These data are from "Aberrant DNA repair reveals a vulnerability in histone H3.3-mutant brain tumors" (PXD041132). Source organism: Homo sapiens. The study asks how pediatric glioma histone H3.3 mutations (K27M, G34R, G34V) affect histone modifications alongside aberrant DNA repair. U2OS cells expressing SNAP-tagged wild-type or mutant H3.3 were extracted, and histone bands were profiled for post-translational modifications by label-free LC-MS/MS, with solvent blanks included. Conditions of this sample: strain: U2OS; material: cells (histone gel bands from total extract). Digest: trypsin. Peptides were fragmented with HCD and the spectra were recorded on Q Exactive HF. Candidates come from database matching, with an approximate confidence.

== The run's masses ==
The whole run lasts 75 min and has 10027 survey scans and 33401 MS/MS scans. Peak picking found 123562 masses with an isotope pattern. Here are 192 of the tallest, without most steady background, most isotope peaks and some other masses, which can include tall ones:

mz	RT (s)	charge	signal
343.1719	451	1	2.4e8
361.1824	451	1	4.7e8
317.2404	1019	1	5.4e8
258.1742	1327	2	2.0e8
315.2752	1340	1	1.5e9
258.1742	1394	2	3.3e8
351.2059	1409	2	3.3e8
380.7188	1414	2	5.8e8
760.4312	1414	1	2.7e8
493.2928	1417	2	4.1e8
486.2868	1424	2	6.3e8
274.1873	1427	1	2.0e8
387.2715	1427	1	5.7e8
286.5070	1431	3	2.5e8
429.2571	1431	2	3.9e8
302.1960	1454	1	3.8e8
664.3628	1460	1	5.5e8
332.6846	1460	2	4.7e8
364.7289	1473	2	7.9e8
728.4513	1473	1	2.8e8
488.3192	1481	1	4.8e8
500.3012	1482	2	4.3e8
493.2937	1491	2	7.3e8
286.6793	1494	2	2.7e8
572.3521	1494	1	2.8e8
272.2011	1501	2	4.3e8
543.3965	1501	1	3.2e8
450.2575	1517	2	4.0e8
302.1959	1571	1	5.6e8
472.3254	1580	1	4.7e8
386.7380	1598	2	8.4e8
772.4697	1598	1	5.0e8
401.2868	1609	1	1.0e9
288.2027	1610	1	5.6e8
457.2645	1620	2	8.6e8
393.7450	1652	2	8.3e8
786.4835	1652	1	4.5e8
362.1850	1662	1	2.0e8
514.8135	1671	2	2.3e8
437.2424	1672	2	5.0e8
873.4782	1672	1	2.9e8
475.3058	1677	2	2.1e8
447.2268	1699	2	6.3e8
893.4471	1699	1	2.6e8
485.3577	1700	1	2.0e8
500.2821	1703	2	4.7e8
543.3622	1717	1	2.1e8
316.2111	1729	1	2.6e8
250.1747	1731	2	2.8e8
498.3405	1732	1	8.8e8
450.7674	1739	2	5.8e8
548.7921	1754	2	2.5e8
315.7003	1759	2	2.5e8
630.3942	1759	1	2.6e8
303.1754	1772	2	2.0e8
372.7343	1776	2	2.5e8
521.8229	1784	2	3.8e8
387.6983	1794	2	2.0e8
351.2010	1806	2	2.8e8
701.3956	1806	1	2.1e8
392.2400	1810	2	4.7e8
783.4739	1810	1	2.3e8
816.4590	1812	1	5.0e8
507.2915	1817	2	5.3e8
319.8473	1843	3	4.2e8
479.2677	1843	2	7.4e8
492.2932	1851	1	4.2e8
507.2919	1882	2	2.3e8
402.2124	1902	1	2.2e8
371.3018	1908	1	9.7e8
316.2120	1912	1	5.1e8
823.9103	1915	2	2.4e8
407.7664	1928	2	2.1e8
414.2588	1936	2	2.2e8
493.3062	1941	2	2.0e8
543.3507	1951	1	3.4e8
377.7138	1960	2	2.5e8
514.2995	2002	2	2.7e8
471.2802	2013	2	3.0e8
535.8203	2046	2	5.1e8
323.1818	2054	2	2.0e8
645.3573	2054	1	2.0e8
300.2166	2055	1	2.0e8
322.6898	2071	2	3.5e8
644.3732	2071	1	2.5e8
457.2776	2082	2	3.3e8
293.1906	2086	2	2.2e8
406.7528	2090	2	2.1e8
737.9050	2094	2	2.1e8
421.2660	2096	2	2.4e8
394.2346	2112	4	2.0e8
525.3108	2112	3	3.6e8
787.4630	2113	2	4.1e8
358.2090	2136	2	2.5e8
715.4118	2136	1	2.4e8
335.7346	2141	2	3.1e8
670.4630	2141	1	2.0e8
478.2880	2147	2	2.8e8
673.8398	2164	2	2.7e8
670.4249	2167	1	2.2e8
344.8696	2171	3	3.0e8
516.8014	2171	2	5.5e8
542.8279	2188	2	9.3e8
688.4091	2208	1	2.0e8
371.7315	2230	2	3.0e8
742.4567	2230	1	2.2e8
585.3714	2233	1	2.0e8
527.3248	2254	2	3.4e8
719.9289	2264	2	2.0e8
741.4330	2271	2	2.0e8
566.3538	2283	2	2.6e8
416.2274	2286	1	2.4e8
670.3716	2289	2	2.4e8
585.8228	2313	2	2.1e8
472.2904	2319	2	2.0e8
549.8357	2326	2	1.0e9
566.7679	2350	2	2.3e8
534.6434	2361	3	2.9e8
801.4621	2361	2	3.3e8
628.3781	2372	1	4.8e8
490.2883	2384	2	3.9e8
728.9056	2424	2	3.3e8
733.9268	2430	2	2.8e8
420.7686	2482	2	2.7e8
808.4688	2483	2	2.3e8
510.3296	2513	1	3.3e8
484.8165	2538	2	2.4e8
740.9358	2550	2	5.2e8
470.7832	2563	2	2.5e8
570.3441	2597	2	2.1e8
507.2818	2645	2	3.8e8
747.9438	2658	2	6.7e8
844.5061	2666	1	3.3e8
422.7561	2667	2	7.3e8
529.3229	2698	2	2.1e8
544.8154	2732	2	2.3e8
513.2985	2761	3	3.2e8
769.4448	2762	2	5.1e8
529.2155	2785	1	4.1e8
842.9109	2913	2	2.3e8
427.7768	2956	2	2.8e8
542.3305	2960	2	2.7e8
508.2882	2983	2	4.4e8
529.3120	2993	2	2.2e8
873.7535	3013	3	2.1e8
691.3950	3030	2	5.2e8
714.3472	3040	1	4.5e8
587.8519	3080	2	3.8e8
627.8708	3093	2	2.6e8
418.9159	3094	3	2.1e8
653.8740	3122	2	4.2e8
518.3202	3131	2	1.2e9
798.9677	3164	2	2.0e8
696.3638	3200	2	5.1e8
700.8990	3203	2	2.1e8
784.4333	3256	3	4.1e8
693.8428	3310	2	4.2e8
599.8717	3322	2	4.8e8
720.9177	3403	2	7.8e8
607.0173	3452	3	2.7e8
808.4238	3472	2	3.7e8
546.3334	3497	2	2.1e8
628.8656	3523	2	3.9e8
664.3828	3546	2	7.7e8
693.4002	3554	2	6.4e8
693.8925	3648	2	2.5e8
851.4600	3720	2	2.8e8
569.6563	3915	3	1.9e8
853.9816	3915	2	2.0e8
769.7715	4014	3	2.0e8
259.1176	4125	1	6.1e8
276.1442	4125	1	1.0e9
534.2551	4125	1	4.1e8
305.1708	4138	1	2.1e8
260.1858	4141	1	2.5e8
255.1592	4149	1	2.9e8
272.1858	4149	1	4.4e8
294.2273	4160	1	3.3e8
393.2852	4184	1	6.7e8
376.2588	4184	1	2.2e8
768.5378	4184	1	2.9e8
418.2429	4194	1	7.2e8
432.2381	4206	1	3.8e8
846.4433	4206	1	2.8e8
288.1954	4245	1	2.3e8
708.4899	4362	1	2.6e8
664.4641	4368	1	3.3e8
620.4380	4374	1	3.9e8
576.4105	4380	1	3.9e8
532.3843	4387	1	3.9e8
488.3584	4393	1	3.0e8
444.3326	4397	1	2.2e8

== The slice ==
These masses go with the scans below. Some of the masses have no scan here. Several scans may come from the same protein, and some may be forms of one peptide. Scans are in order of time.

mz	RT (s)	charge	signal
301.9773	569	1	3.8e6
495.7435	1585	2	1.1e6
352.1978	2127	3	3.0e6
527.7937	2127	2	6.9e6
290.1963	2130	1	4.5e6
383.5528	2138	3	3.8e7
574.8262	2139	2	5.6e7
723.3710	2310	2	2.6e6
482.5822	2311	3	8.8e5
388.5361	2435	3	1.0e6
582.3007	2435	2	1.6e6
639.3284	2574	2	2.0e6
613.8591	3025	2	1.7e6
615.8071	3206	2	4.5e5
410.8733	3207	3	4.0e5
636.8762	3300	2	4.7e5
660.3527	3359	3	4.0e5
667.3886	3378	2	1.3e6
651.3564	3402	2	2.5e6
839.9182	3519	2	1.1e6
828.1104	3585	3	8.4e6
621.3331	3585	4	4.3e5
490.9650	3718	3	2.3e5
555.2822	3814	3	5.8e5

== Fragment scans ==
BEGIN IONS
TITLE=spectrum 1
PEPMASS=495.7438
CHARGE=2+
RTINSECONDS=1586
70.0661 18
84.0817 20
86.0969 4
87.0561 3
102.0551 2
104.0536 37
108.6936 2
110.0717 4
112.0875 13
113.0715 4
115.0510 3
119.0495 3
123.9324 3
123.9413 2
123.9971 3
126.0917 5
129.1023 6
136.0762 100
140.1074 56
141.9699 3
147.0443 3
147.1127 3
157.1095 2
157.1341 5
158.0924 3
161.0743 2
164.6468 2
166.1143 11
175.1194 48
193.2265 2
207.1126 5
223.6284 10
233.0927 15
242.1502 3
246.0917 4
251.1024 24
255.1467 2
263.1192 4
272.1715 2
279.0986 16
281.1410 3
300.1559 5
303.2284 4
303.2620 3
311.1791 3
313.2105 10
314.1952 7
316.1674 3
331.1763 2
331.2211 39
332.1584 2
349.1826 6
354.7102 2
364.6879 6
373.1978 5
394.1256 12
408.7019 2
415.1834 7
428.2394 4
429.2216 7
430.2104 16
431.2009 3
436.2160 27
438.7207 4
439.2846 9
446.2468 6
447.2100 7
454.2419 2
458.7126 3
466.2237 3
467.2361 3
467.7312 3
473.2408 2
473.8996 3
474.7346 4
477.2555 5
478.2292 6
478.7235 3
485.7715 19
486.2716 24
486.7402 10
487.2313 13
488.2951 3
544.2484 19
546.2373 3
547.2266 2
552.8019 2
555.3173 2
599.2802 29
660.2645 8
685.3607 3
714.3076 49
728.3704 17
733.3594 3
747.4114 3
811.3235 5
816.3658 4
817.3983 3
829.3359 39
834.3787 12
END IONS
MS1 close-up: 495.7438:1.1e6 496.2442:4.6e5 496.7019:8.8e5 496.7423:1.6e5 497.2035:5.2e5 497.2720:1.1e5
Fragment matches: 87.0561 [a2], 104.0536 [immonium M], 112.0875 [immonium R-NH3], 115.0510 [b2], 157.1095 [y1-H2O], 158.0924 [y1-NH3], 175.1194 [y1], 246.0917 [b3], 281.1410 [y4^2], 313.2105 [y2-H2O], 314.1952 [y2-NH3], 331.2211 [y2], 364.6879 [y5-NH3^2], 373.1978 [y5^2], 415.1834 [K[Propionyl]DD internal], 428.2394 [y3-H2O], 429.2216 [y3-NH3], 430.2104 [b4], 438.7207 [y6^2], 446.2468 [y3], 458.7126 [y7-NH3^2], 467.2361 [y7^2], 486.7402 [parent-H2O^2], 487.2313 [parent-NH3^2], 544.2484 [y4-NH3], 660.2645 [b6], 728.3704 [y5-NH3], 816.3658 [b7]
Best candidate: GGMK[Propionyl]DDRR [strong]
From: Probable ATP-dependent RNA helicase DDX5 (DDX5, P17844)

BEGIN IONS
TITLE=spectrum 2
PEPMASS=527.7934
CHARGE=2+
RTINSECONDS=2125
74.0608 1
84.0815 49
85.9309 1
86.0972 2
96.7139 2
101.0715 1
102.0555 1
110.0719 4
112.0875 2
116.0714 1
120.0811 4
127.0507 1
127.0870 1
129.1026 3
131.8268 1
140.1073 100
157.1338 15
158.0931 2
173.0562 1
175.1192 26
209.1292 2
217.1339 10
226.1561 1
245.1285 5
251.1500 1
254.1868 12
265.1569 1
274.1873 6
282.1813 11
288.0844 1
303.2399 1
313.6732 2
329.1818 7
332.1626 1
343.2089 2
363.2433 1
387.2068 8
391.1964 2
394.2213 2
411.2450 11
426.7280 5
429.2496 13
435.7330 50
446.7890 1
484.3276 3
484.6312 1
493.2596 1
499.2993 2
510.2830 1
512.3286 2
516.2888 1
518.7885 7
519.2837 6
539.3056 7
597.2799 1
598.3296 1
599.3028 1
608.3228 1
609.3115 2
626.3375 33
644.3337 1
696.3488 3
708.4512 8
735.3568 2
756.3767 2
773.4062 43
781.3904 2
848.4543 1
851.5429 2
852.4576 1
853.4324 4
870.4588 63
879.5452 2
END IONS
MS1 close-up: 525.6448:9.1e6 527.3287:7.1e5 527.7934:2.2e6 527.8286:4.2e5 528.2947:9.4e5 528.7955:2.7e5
Fragment matches: 74.0608 [a1], 84.0815 [immonium K-NH3], 101.0715 [immonium Q], 110.0719 [immonium H], 112.0875 [immonium R-NH3], 158.0931 [y1-NH3], 175.1192 [y1], 274.1873 [y2], 313.6732 [y5^2], 391.1964 [b7^2], 394.2213 [y3-NH3], 411.2450 [y3], 429.2496 [b4], 518.7885 [parent-H2O^2], 519.2837 [parent-NH3^2], 608.3228 [y5-H2O], 609.3115 [y5-NH3], 626.3375 [y5], 644.3337 [b6], 781.3904 [b7]
Best candidate: TQKATNHVR [strong]
From: Tetratricopeptide repeat protein 21A (TTC21A, Q8NDW8)

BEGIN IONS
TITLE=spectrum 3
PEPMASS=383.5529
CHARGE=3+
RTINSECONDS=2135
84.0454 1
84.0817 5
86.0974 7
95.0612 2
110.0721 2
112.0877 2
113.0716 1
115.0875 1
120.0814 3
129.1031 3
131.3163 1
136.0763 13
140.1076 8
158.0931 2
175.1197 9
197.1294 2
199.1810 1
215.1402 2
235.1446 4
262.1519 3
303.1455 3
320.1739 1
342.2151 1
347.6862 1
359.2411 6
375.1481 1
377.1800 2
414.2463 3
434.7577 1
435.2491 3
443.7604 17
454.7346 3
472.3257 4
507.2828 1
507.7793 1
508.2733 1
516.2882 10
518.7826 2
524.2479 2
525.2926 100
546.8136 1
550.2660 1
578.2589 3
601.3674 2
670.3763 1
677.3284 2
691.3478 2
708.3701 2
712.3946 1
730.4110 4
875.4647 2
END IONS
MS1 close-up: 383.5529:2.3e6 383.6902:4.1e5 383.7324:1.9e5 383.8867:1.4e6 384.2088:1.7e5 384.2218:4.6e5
Fragment matches: 84.0454 [immonium E-H2O], 86.0974 [immonium L/I], 112.0877 [immonium R-NH3], 136.0763 [immonium Y], 158.0931 [y1-NH3], 175.1197 [y1], 235.1446 [a2], 320.1739 [YR internal], 342.2151 [y2-NH3], 359.2411 [y2], 434.7577 [y6-H2O^2], 435.2491 [y6-NH3^2], 443.7604 [y6^2], 472.3257 [y3], 516.2882 [y7-H2O^2], 525.2926 [y7^2], 578.2589 [YREE internal], 601.3674 [y4], 677.3284 [b5], 712.3946 [y5-H2O], 730.4110 [y5]
Best candidate: VYREELK[Propionyl]R [strong]
From: Annexin A1 (ANXA1, P04083)

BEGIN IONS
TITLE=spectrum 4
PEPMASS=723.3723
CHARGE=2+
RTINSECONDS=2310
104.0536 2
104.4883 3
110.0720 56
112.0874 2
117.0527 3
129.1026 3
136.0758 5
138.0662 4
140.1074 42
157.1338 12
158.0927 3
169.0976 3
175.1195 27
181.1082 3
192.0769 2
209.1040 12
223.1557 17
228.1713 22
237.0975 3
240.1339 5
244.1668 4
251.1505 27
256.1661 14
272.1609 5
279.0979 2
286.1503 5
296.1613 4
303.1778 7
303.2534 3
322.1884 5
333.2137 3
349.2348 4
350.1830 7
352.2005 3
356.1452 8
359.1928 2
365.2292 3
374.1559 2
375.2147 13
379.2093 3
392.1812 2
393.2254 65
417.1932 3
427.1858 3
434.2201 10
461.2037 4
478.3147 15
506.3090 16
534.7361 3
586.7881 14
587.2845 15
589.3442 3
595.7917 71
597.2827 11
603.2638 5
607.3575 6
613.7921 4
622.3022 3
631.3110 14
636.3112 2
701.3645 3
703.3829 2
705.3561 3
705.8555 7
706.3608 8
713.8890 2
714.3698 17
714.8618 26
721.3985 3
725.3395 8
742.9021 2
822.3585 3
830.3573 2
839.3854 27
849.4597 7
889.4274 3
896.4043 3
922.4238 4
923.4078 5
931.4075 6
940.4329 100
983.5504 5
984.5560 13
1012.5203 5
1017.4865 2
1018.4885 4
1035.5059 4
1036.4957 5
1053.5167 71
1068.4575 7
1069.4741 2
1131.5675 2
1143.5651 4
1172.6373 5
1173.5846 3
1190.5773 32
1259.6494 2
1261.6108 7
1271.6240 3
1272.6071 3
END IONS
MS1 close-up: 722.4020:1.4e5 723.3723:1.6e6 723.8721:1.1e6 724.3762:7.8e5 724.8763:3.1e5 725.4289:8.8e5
Fragment matches: 104.0536 [immonium M], 110.0720 [immonium H], 112.0874 [immonium R-NH3], 136.0758 [immonium Y], 157.1338 [a1], 158.0927 [y1-NH3], 175.1195 [y1], 181.1082 [AH-CO internal], 209.1040 [AH internal], 223.1557 [HL-CO internal], 228.1713 [a2], 251.1505 [HL internal], 256.1661 [b2], 286.1503 [y2-NH3], 303.1778 [y2], 322.1884 [AHL internal], 352.2005 [b6-H2O^2], 365.2292 [a3], 375.2147 [b3-H2O], 393.2254 [b3], 417.1932 [y3-NH3], 434.2201 [y3], 478.3147 [a4], 506.3090 [b4], 586.7881 [y9-H2O^2], 587.2845 [y9-NH3^2], 589.3442 [b5-H2O], 595.7917 [y9^2], 597.2827 [y4], 607.3575 [b5], 622.3022 [y10-H2O^2], 631.3110 [y10^2], 636.3112 [b10^2], 714.3698 [parent-H2O^2], 714.8618 [parent-NH3^2], 721.3985 [b6], 725.3395 [y5], 822.3585 [y6-NH3], 839.3854 [y6], 849.4597 [b7], 922.4238 [y7-H2O], 923.4078 [y7-NH3], 940.4329 [y7], 1012.5203 [b8], 1035.5059 [y8-H2O], 1036.4957 [y8-NH3], 1053.5167 [y8], 1143.5651 [b9], 1190.5773 [y9], 1261.6108 [y10], 1271.6240 [b10]
Best candidate: K[Propionyl]AHLTNQYMQR [strong]
From: Polyadenylate-binding protein 4 (PABPC4, Q13310)

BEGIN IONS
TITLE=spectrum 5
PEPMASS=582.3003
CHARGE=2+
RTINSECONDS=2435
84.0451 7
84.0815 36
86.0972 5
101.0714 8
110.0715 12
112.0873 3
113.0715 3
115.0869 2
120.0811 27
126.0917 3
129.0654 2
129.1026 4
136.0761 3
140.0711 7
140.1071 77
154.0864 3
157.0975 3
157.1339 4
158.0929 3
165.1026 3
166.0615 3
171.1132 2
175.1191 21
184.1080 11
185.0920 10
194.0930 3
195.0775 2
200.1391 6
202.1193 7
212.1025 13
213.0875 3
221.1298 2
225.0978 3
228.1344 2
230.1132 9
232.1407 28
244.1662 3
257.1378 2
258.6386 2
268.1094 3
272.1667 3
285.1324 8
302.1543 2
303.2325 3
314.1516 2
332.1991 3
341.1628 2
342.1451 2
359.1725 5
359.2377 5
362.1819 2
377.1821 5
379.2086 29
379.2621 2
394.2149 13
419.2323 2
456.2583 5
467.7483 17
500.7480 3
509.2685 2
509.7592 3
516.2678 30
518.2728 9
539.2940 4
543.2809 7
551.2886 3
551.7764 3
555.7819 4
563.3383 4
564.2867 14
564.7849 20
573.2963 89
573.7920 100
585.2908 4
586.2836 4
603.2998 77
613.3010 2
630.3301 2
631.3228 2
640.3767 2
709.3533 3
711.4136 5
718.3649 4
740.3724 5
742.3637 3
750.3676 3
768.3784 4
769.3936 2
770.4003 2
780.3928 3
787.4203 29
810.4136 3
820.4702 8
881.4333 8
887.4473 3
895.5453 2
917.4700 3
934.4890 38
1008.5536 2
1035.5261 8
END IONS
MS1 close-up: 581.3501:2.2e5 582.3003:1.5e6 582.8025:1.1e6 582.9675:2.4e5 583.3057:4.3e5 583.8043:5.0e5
Fragment matches: 84.0451 [immonium Q-NH3], 101.0714 [a1], 110.0715 [immonium H], 112.0873 [immonium R-NH3], 120.0811 [immonium F], 158.0929 [y1-NH3], 175.1191 [y1], 202.1193 [a2], 212.1025 [b2-H2O], 213.0875 [b2-NH3], 225.0978 [SH internal], 230.1132 [b2], 232.1407 [y2], 257.1378 [HF-CO internal], 258.6386 [y4^2], 285.1324 [HF internal], 302.1543 [y5^2], 332.1991 [FK[Propionyl] internal], 359.1725 [b3-H2O], 362.1819 [y3-NH3], 377.1821 [b3], 379.2086 [y3], 394.2149 [y6^2], 419.2323 [FK[Propionyl]S internal], 467.7483 [y7^2], 509.2685 [y8-H2O^2], 509.7592 [y8-NH3^2], 516.2678 [y4], 518.2728 [y8^2], 573.2963 [parent-H2O^2], 573.7920 [parent-NH3^2], 585.2908 [y5-H2O], 603.2998 [y5], 630.3301 [b5-H2O], 770.4003 [y6-NH3], 787.4203 [y6], 917.4700 [y7-NH3], 934.4890 [y7]
Best candidate: QTFK[Propionyl]SHFGR [strong]
From: Annexin A6 (ANXA6, P08133)

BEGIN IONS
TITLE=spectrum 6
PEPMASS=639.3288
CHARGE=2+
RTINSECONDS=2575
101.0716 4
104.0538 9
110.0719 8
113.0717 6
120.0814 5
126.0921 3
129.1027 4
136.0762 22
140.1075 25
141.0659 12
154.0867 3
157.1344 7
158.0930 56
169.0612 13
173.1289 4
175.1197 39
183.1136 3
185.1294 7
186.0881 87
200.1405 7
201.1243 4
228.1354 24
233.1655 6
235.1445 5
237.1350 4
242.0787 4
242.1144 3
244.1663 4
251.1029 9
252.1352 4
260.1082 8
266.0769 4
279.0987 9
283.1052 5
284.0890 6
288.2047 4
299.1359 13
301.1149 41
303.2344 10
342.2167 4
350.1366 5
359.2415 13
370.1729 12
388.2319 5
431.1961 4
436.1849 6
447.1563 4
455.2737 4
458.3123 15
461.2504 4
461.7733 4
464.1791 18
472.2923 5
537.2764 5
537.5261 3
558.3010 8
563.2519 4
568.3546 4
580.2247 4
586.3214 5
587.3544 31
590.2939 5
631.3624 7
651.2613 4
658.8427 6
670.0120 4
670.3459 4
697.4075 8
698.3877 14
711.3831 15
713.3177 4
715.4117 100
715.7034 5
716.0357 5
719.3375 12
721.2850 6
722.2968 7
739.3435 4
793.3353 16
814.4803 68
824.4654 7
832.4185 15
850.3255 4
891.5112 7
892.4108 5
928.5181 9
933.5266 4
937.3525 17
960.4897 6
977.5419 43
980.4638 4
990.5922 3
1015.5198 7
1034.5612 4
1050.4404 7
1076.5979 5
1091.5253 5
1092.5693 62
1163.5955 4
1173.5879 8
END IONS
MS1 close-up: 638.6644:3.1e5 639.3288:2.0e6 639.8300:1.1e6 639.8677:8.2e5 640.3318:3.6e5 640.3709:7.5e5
Fragment matches: 101.0716 [immonium Q], 136.0762 [immonium Y], 158.0930 [a2], 169.0612 [b2-NH3], 175.1197 [y1], 186.0881 [b2], 200.1405 [VQ-CO internal], 228.1354 [VQ internal], 251.1029 [DY-CO internal], 279.0987 [DY internal], 283.1052 [b3-H2O], 284.0890 [b3-NH3], 301.1149 [b3], 342.2167 [y2-NH3], 350.1366 [ADY internal], 359.2415 [y2], 436.1849 [a4], 447.1563 [b4-NH3], 458.3123 [y3], 464.1791 [b4], 563.2519 [b5], 587.3544 [y4], 697.4075 [y5-H2O], 698.3877 [y5-NH3], 715.4117 [y5], 814.4803 [y6], 977.5419 [y7], 1092.5693 [y8]
Best candidate: NADYVQEVK[Propionyl]R [strong]
From: Synaptic vesicle membrane protein VAT-1 homolog-like (VAT1L, Q9HCJ6)

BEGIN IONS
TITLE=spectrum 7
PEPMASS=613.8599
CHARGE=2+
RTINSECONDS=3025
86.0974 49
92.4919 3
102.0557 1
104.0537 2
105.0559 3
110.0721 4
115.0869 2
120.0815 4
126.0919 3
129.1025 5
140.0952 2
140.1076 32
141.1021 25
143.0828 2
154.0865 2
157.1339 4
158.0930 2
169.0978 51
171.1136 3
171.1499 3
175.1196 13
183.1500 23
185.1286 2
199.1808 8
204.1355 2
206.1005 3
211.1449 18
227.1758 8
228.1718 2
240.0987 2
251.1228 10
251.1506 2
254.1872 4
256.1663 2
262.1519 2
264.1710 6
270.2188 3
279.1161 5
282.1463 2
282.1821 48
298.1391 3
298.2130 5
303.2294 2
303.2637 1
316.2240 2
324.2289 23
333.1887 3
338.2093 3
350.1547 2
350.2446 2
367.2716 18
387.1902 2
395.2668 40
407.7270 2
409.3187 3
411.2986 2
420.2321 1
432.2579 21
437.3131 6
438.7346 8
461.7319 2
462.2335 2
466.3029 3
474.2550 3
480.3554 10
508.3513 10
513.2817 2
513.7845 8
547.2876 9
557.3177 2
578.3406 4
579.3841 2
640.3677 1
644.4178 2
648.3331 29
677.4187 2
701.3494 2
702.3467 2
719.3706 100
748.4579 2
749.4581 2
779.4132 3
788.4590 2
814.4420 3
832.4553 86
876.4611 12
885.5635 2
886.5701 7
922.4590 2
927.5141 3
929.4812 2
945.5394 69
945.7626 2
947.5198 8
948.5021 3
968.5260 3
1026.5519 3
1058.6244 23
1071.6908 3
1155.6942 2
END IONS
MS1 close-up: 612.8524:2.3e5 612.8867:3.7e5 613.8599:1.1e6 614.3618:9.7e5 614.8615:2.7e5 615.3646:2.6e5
Fragment matches: 86.0974 [immonium L/I], 141.1021 [a2], 157.1339 [IA-CO internal], 158.0930 [y1-NH3], 169.0978 [b2], 171.1136 [VA internal], 175.1196 [y1], 183.1500 [PI-CO internal], 185.1286 [IA internal], 199.1808 [IL-CO internal], 211.1449 [PI internal], 227.1758 [IL internal], 254.1872 [a3], 262.1519 [y2], 264.1710 [b3-H2O], 282.1821 [b3], 298.2130 [LIA internal], 324.2289 [PIL internal], 333.1887 [y3], 367.2716 [a4], 387.1902 [ATDV internal], 395.2668 [b4], 407.7270 [y8-H2O^2], 411.2986 [ILIA internal], 432.2579 [y4], 437.3131 [PILI internal], 480.3554 [a5], 508.3513 [b5], 547.2876 [y5], 578.3406 [y11^2], 579.3841 [b6], 648.3331 [y6], 702.3467 [y7-NH3], 719.3706 [y7], 814.4420 [y8-H2O], 832.4553 [y8], 945.5394 [y9], 1058.6244 [y10]
Best candidate: APILIATDVASR [very strong]
From: Probable ATP-dependent RNA helicase DDX5 (DDX5, P17844) (or a close relative)

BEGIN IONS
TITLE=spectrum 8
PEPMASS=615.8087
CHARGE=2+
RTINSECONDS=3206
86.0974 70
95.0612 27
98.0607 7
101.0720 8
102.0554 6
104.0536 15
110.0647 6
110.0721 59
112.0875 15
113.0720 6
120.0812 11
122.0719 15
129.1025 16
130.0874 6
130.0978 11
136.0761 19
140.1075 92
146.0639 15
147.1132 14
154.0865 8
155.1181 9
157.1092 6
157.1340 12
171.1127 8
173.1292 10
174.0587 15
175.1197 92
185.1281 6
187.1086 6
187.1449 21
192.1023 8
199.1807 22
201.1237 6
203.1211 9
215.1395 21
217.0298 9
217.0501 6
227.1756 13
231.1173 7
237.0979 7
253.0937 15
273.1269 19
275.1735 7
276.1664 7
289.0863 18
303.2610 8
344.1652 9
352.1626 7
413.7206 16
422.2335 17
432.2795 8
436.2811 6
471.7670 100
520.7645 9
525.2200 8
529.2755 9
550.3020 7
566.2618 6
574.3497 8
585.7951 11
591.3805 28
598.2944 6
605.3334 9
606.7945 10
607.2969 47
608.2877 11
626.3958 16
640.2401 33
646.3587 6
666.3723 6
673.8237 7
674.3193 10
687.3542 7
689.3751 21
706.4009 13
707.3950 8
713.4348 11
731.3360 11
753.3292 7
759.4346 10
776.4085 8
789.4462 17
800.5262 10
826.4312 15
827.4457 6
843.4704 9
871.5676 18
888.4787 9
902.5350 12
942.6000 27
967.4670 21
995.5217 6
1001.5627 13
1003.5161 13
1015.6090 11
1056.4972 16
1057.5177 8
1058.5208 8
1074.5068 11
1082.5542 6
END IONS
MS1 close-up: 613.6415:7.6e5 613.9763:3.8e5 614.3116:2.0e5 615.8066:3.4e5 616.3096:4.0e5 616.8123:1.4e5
Fragment matches: 86.0974 [immonium L/I], 104.0536 [immonium M], 110.0721 [immonium H], 112.0875 [immonium R-NH3], 120.0812 [immonium F], 146.0639 [a1], 157.1092 [y1-H2O], 174.0587 [b1], 175.1197 [y1], 253.0937 [HD internal], 289.0863 [b2], 352.1626 [DVH internal], 413.7206 [y6-NH3^2], 422.2335 [y6^2], 471.7670 [y7^2], 520.7645 [y8-NH3^2], 525.2200 [b4], 529.2755 [y8^2], 574.3497 [y4-NH3], 591.3805 [y4], 606.7945 [parent-H2O^2], 607.2969 [parent-NH3^2], 640.2401 [b5], 689.3751 [y5-NH3], 706.4009 [y5], 753.3292 [b6], 826.4312 [y6-NH3], 843.4704 [y6], 1056.4972 [b8]
Best candidate: [Acetyl]-MDVHDLFRR [very strong]
From: Probable ATP-dependent RNA helicase DDX52 (DDX52, Q9Y2R4)

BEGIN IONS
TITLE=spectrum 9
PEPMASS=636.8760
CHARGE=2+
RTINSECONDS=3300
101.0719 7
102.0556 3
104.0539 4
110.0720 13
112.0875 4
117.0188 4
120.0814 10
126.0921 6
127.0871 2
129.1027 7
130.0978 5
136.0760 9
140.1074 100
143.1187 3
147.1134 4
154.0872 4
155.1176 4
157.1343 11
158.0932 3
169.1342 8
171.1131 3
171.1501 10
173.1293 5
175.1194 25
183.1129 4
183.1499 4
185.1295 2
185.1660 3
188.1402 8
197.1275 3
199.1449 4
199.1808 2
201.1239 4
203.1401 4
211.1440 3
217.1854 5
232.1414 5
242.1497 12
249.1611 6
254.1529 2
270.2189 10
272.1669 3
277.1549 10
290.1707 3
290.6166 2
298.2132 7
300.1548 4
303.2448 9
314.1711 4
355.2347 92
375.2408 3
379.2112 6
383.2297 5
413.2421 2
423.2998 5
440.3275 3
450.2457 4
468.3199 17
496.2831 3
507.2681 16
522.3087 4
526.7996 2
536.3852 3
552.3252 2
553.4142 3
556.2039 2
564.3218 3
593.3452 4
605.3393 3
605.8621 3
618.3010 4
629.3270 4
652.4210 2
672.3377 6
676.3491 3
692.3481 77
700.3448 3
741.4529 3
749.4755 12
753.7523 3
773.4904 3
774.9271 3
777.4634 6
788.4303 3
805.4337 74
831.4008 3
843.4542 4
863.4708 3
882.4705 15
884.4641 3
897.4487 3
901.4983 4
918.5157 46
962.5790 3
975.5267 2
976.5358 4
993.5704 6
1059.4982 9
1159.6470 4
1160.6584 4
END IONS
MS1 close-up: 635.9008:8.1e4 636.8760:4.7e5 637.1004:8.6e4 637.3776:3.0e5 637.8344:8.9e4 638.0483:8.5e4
Fragment matches: 101.0719 [immonium Q], 112.0875 [immonium R-NH3], 120.0814 [immonium F], 143.1187 [a2], 158.0932 [y1-NH3], 171.1131 [b2], 175.1194 [y1], 232.1414 [y2], 242.1497 [GK[Propionyl] internal], 270.2189 [K[Propionyl]L-CO internal], 298.2132 [K[Propionyl]L internal], 355.2347 [b3], 379.2112 [y3], 440.3275 [a4], 450.2457 [y4], 468.3199 [b4], 507.2681 [y5], 618.3010 [y6-NH3], 692.3481 [y7], 805.4337 [y8], 901.4983 [y9-NH3], 918.5157 [y9]
Best candidate: LGK[Propionyl]LLGQGAFGR [strong]
From: Mitogen-activated protein kinase kinase kinase 2 (MAP3K2, Q9Y2U5)

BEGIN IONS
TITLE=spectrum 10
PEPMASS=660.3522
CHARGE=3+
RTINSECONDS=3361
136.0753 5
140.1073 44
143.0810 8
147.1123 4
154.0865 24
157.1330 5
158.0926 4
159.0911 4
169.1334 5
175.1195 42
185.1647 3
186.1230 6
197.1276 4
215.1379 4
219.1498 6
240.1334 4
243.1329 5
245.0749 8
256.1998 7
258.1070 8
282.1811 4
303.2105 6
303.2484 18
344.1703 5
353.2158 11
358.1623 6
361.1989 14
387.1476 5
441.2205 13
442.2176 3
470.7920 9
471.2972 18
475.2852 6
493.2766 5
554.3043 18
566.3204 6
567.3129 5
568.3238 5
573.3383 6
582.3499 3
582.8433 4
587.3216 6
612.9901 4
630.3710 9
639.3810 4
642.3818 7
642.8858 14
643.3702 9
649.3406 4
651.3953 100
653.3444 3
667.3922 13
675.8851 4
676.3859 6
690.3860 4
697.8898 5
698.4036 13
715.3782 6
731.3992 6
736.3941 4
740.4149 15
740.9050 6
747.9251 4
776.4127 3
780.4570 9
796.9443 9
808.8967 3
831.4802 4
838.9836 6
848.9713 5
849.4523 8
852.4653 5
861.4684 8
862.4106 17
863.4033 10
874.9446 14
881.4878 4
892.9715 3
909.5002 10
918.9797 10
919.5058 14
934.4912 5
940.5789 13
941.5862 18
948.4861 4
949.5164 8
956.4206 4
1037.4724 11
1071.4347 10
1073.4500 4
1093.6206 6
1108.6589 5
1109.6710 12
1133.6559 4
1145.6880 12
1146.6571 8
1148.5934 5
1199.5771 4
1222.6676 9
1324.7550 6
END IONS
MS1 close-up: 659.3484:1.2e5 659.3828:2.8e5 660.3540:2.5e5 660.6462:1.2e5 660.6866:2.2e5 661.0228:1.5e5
Fragment matches: 143.0810 [b2], 158.0926 [y1-NH3], 175.1195 [y1], 258.1070 [b3], 387.1476 [b4], 441.2205 [y3], 493.2766 [LIHE internal], 554.3043 [y4], 612.9901 [y14^3], 667.3922 [y5], 675.8851 [y10^2], 676.3859 [y10^2+i], 731.3992 [y11-H2O^2], 740.4149 [y11^2], 780.4570 [y6], 796.9443 [y12^2], 852.4653 [y13-H2O^2], 861.4684 [y13^2], 909.5002 [y7], 918.9797 [y14^2], 1093.6206 [y8], 1199.5771 [b10], 1222.6676 [y9]
Best candidate: AADEIEKEK[Propionyl]ELLIHER [strong]
From: Ubiquitin thioesterase otulin (OTULIN, Q96BN8)

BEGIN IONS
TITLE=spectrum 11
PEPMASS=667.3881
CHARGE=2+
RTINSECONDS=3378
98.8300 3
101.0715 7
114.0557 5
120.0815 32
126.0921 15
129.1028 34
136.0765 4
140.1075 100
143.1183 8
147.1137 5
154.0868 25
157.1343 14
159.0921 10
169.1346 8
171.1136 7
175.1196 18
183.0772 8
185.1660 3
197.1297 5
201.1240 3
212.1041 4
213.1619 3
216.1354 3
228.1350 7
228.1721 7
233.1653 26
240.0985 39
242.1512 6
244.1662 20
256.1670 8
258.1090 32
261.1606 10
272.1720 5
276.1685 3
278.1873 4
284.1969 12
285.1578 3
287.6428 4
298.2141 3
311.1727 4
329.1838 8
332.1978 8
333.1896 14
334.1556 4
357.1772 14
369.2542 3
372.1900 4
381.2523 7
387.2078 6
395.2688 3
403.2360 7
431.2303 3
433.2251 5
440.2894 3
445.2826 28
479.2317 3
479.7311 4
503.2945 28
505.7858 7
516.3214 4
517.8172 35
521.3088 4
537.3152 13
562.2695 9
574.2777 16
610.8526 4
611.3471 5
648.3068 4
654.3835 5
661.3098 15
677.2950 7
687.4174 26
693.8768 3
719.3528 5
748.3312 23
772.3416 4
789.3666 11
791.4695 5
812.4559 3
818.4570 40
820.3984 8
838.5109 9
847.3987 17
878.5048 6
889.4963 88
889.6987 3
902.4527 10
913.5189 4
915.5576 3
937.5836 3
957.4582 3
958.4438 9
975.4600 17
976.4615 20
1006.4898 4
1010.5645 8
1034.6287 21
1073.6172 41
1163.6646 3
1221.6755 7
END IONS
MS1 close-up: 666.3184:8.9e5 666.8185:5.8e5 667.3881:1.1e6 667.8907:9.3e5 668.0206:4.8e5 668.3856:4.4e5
Fragment matches: 120.0815 [immonium F], 175.1196 [y1], 228.1350 [GLG internal], 233.1653 [a2], 261.1606 [b2], 276.1685 [y2], 329.1838 [GLGT internal], 333.1896 [y3], 387.2078 [K[Propionyl]AM internal], 403.2360 [FK[Propionyl]A internal], 445.2826 [b3], 503.2945 [y5], 516.3214 [b4], 537.3152 [y9^2], 610.8526 [y10^2], 687.4174 [y6], 818.4570 [y7], 889.4963 [y8], 1073.6172 [y9]
Best candidate: LFK[Propionyl]AMK[Propionyl]GLGTR [strong]
From: Annexin A6 (ANXA6, P08133)

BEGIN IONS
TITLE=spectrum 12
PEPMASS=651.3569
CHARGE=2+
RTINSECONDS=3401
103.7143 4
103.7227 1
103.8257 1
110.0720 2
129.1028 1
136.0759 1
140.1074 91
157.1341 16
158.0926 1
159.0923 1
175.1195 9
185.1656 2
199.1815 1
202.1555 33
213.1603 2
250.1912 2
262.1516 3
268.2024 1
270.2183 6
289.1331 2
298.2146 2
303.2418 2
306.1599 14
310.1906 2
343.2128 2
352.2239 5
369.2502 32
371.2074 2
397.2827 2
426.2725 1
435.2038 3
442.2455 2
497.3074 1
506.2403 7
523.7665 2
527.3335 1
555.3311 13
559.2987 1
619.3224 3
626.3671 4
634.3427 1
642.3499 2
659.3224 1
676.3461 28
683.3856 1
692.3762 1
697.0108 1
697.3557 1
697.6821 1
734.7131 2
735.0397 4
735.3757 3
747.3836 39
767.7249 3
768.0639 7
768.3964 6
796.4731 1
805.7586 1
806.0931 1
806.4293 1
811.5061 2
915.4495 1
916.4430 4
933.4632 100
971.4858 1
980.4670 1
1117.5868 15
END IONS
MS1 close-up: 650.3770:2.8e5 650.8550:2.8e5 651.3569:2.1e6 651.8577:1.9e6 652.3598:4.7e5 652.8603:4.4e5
Fragment matches: 157.1341 [a1], 158.0926 [y1-NH3], 159.0923 [immonium W], 175.1195 [y1], 289.1331 [y2-NH3], 306.1599 [y2], 343.2128 [K[Propionyl]W-CO internal], 352.2239 [b2-NH3], 369.2502 [b2], 371.2074 [K[Propionyl]W internal], 435.2038 [y3], 442.2455 [K[Propionyl]WA internal], 506.2403 [y4], 527.3335 [a3], 555.3311 [b3], 559.2987 [y9^2], 619.3224 [y5], 626.3671 [b4], 642.3499 [parent-H2O^2], 659.3224 [y6-NH3], 676.3461 [y6], 683.3856 [b5], 747.3836 [y7], 796.4731 [b6], 915.4495 [y8-H2O], 916.4430 [y8-NH3], 933.4632 [y8], 1117.5868 [y9]
Best candidate: K[Propionyl]K[Propionyl]WAGLAEMR [strong]; or [Propionyl]-KK[Propionyl]WAGLAEMR [very weak]
From: Ubiquitin thioesterase otulin (OTULIN, Q96BN8)

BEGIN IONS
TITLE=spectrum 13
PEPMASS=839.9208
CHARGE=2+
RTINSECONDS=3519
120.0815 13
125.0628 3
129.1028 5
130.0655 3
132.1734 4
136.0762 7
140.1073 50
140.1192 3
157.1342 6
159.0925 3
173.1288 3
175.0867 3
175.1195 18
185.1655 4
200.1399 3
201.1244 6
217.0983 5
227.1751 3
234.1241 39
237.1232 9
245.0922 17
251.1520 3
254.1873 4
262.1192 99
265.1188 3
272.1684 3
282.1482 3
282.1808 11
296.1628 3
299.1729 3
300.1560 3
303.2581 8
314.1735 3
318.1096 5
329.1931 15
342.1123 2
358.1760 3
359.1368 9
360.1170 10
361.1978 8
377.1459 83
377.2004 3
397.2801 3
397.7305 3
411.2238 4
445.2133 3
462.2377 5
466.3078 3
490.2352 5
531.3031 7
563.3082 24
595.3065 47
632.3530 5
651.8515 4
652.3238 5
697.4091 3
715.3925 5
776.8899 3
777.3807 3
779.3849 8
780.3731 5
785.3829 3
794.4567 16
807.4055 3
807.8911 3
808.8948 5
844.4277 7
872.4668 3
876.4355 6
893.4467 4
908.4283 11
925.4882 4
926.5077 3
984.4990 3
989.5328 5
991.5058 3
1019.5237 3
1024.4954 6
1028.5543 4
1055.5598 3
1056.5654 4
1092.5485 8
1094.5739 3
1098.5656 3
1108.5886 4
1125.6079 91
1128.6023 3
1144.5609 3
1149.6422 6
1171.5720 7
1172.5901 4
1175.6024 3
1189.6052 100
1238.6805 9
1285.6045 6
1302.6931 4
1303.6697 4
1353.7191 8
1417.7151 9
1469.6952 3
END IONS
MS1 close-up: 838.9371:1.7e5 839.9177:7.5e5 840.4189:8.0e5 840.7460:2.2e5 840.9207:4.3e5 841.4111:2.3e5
Fragment matches: 120.0815 [immonium F], 159.0925 [immonium W], 175.1195 [y1], 234.1241 [a2], 245.0922 [b2-NH3], 254.1873 [PK[Propionyl]-CO internal], 262.1192 [b2], 282.1808 [PK[Propionyl] internal], 296.1628 [K[Propionyl]E-H2O internal], 314.1735 [K[Propionyl]E internal], 359.1368 [b3-H2O], 360.1170 [b3-NH3], 361.1978 [y2], 377.1459 [b3], 377.2004 [b6-H2O^2], 411.2238 [PK[Propionyl]E internal], 462.2377 [a4], 490.2352 [b4], 531.3031 [y4], 563.3082 [y9-CH4SO^2], 595.3065 [y9^2], 632.3530 [y5], 651.8515 [y10^2], 715.3925 [y6-CH4SO], 779.3849 [y6], 844.4277 [y7-CH4SO], 908.4283 [y7], 1028.5543 [y8-CH4SO], 1092.5485 [y8], 1125.6079 [y9-CH4SO], 1172.5901 [y9-NH3], 1189.6052 [y9], 1302.6931 [y10], 1353.7191 [y11-CH4SO], 1417.7151 [y11]
Best candidate: NFDIPK[Propionyl]EM[Oxidation]TGIWR [strong]
From: Chloride intracellular channel protein 4 (CLIC4, Q9Y696)

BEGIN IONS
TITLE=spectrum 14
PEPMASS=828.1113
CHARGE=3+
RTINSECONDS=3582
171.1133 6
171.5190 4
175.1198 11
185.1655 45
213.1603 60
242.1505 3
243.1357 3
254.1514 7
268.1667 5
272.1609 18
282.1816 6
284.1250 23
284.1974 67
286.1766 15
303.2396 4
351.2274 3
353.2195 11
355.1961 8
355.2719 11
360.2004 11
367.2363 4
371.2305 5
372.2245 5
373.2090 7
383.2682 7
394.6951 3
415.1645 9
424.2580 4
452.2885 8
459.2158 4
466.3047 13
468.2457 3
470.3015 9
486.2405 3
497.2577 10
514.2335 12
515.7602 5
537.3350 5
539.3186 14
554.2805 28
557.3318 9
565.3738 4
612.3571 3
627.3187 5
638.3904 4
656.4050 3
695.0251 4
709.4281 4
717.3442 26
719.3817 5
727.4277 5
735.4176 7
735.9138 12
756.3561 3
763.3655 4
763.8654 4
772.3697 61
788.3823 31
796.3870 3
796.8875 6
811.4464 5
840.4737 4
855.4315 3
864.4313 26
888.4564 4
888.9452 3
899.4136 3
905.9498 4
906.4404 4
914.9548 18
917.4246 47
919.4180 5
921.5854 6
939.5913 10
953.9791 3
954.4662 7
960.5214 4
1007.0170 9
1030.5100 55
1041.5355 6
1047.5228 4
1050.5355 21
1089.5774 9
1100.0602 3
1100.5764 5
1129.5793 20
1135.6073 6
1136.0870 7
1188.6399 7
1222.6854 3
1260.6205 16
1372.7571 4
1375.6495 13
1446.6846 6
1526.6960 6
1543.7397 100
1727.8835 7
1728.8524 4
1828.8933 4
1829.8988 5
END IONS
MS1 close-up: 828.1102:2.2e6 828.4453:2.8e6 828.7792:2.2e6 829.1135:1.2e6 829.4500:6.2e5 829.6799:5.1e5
Fragment matches: 171.1133 [VA internal], 175.1198 [y1], 185.1655 [a2], 213.1603 [b2], 243.1357 [IE internal], 254.1514 [SK[Propionyl]-H2O internal], 268.1667 [K[Propionyl]T-H2O internal], 272.1609 [SK[Propionyl] internal], 282.1816 [K[Propionyl]P internal], 284.1250 [PAD internal], 284.1974 [b3], 286.1766 [K[Propionyl]T internal], 353.2195 [K[Propionyl]PA internal], 355.1961 [SK[Propionyl]T-H2O internal], 355.2719 [a4], 360.2004 [y3], 371.2305 [VSK[Propionyl] internal], 373.2090 [SK[Propionyl]T internal], 383.2682 [b4], 394.6951 [y7^2], 415.1645 [PADM internal], 452.2885 [b5-H2O], 459.2158 [y8^2], 468.2457 [K[Propionyl]PAD internal], 470.3015 [b5], 497.2577 [y4], 514.2335 [PADMV internal], 515.7602 [y9^2], 554.2805 [y5], 557.3318 [SK[Propionyl]TK[Propionyl] internal], 627.3187 [PADMVI internal], 717.3442 [y6], 763.3655 [y14-H2O^2], 763.8654 [y14-NH3^2], 772.3697 [y14^2], 788.3823 [y7], 855.4315 [y15-H2O^2], 864.4313 [y15^2], 899.4136 [y8-H2O], 905.9498 [y16-H2O^2], 906.4404 [y16-NH3^2], 914.9548 [y16^2], 917.4246 [y8], 921.5854 [b8-H2O], 939.5913 [b8], 1007.0170 [y17^2], 1030.5100 [y9], 1041.5355 [y18-H2O^2], 1050.5355 [y18^2], 1100.0602 [y19^2], 1129.5793 [y10], 1260.6205 [y11], 1375.6495 [y12], 1446.6846 [y13], 1543.7397 [y14], 1828.8933 [y16], 1829.8988 [y16+i]
Best candidate: LVAVSK[Propionyl]TK[Propionyl]PADMVIEAYGHGQR [strong]
From: Pyridoxal phosphate homeostasis protein (PLPBP, O94903)

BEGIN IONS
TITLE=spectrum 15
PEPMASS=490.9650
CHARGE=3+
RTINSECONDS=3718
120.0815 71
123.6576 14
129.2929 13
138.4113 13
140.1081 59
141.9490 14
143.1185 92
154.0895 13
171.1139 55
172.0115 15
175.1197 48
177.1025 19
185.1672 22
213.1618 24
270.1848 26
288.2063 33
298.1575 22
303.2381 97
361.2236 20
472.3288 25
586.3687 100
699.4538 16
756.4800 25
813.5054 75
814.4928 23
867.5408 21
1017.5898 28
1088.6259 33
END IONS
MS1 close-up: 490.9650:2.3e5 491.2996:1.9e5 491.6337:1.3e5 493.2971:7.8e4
Fragment matches: 120.0815 [immonium F], 143.1185 [a2], 171.1139 [b2], 175.1197 [y1], 185.1672 [VL-CO internal], 213.1618 [VL internal], 270.1848 [b3], 288.2063 [y2], 472.3288 [y3], 586.3687 [y4], 699.4538 [y5], 756.4800 [y6], 813.5054 [y7], 1017.5898 [y9], 1088.6259 [y10]
Best candidate: AVVLAGFGGLNK[Propionyl]LR [strong]
From: Synaptic vesicle membrane protein VAT-1 homolog-like (VAT1L, Q9HCJ6)

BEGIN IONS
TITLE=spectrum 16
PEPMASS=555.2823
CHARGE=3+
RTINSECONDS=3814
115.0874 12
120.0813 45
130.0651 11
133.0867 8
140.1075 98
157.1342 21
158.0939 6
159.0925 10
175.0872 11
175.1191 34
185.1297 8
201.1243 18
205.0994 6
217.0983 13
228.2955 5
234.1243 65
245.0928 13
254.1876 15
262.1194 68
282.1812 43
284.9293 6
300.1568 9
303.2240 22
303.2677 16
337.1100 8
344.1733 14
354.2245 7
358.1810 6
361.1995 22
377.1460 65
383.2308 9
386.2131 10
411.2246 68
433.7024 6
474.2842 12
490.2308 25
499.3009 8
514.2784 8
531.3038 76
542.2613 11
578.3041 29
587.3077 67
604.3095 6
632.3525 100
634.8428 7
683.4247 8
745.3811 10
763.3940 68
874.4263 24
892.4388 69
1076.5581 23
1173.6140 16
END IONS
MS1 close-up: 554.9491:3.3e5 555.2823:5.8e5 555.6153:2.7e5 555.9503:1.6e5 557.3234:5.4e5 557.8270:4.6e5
Fragment matches: 120.0813 [immonium F], 158.0939 [y1-NH3], 159.0925 [immonium W], 175.1191 [y1], 234.1243 [a2], 245.0928 [b2-NH3], 254.1876 [PK[Propionyl]-CO internal], 262.1194 [b2], 282.1812 [PK[Propionyl] internal], 344.1733 [y2-NH3], 361.1995 [y2], 377.1460 [b3], 411.2246 [PK[Propionyl]E internal], 474.2842 [y3], 490.2308 [b4], 514.2784 [y4-NH3], 531.3038 [y4], 578.3041 [y9-H2O^2], 587.3077 [y9^2], 632.3525 [y5], 634.8428 [y10-H2O^2], 745.3811 [y6-H2O], 763.3940 [y6], 874.4263 [y7-H2O], 892.4388 [y7], 1076.5581 [y8], 1173.6140 [y9]
Best candidate: NFDIPK[Propionyl]EMTGIWR picked at isotope +1 [strong]
From: Chloride intracellular channel protein 4 (CLIC4, Q9Y696)

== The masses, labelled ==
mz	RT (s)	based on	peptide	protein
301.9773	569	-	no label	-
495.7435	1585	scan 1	GGMK[Propionyl]DDRR	DDX5
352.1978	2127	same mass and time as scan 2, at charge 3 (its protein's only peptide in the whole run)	TQKATNHVR	TTC21A (rests on one peptide)
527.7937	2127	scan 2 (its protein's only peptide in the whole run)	TQKATNHVR	TTC21A (rests on one peptide)
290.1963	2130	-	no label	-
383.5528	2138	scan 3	VYREELK[Propionyl]R	ANXA1
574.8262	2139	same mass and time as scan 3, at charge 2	VYREELK[Propionyl]R	ANXA1
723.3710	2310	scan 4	K[Propionyl]AHLTNQYMQR	PABPC4
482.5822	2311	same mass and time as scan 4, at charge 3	K[Propionyl]AHLTNQYMQR	PABPC4
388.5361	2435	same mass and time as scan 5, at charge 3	QTFK[Propionyl]SHFGR	ANXA6
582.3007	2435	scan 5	QTFK[Propionyl]SHFGR	ANXA6
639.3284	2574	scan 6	NADYVQEVK[Propionyl]R	VAT1L
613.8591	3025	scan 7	APILIATDVASR	DDX5 (or a close relative)
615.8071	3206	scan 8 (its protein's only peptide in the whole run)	[Acetyl]-MDVHDLFRR	DDX52 (rests on one peptide)
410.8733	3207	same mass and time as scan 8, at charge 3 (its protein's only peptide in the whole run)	[Acetyl]-MDVHDLFRR	DDX52 (rests on one peptide)
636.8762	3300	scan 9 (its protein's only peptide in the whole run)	LGK[Propionyl]LLGQGAFGR	MAP3K2 (rests on one peptide)
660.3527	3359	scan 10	AADEIEKEK[Propionyl]ELLIHER	OTULIN
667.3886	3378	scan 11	LFK[Propionyl]AMK[Propionyl]GLGTR	ANXA6
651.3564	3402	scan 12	K[Propionyl]K[Propionyl]WAGLAEMR (site uncertain)	OTULIN
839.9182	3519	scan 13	NFDIPK[Propionyl]EM[Oxidation]TGIWR	CLIC4
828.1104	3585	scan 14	LVAVSK[Propionyl]TK[Propionyl]PADMVIEAYGHGQR	PLPBP
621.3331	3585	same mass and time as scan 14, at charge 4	LVAVSK[Propionyl]TK[Propionyl]PADMVIEAYGHGQR	PLPBP
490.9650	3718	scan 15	AVVLAGFGGLNK[Propionyl]LR	VAT1L
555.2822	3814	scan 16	NFDIPK[Propionyl]EMTGIWR picked at isotope +1	CLIC4

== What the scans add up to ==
- Scans 1 and 7: 2 peptides of Probable ATP-dependent RNA helicase DDX5 (DDX5, P17844). These scans cover residues 392-403 and 487-494 of its 614 residues. 1 of the peptides could also come from a close relative.
- Scans 5 and 11: 2 peptides of Annexin A6 (ANXA6, P08133). These scans cover residues 260-270 and 403-411 of its 673 residues.
- Scans 6 and 15: 2 peptides of Synaptic vesicle membrane protein VAT-1 homolog-like (VAT1L, Q9HCJ6). These scans cover residues 44-57 and 232-241 of its 419 residues.
- Scans 10 and 12: 2 peptides of Ubiquitin thioesterase otulin (OTULIN, Q96BN8). These scans cover residues 58-73 and 197-206 of its 352 residues.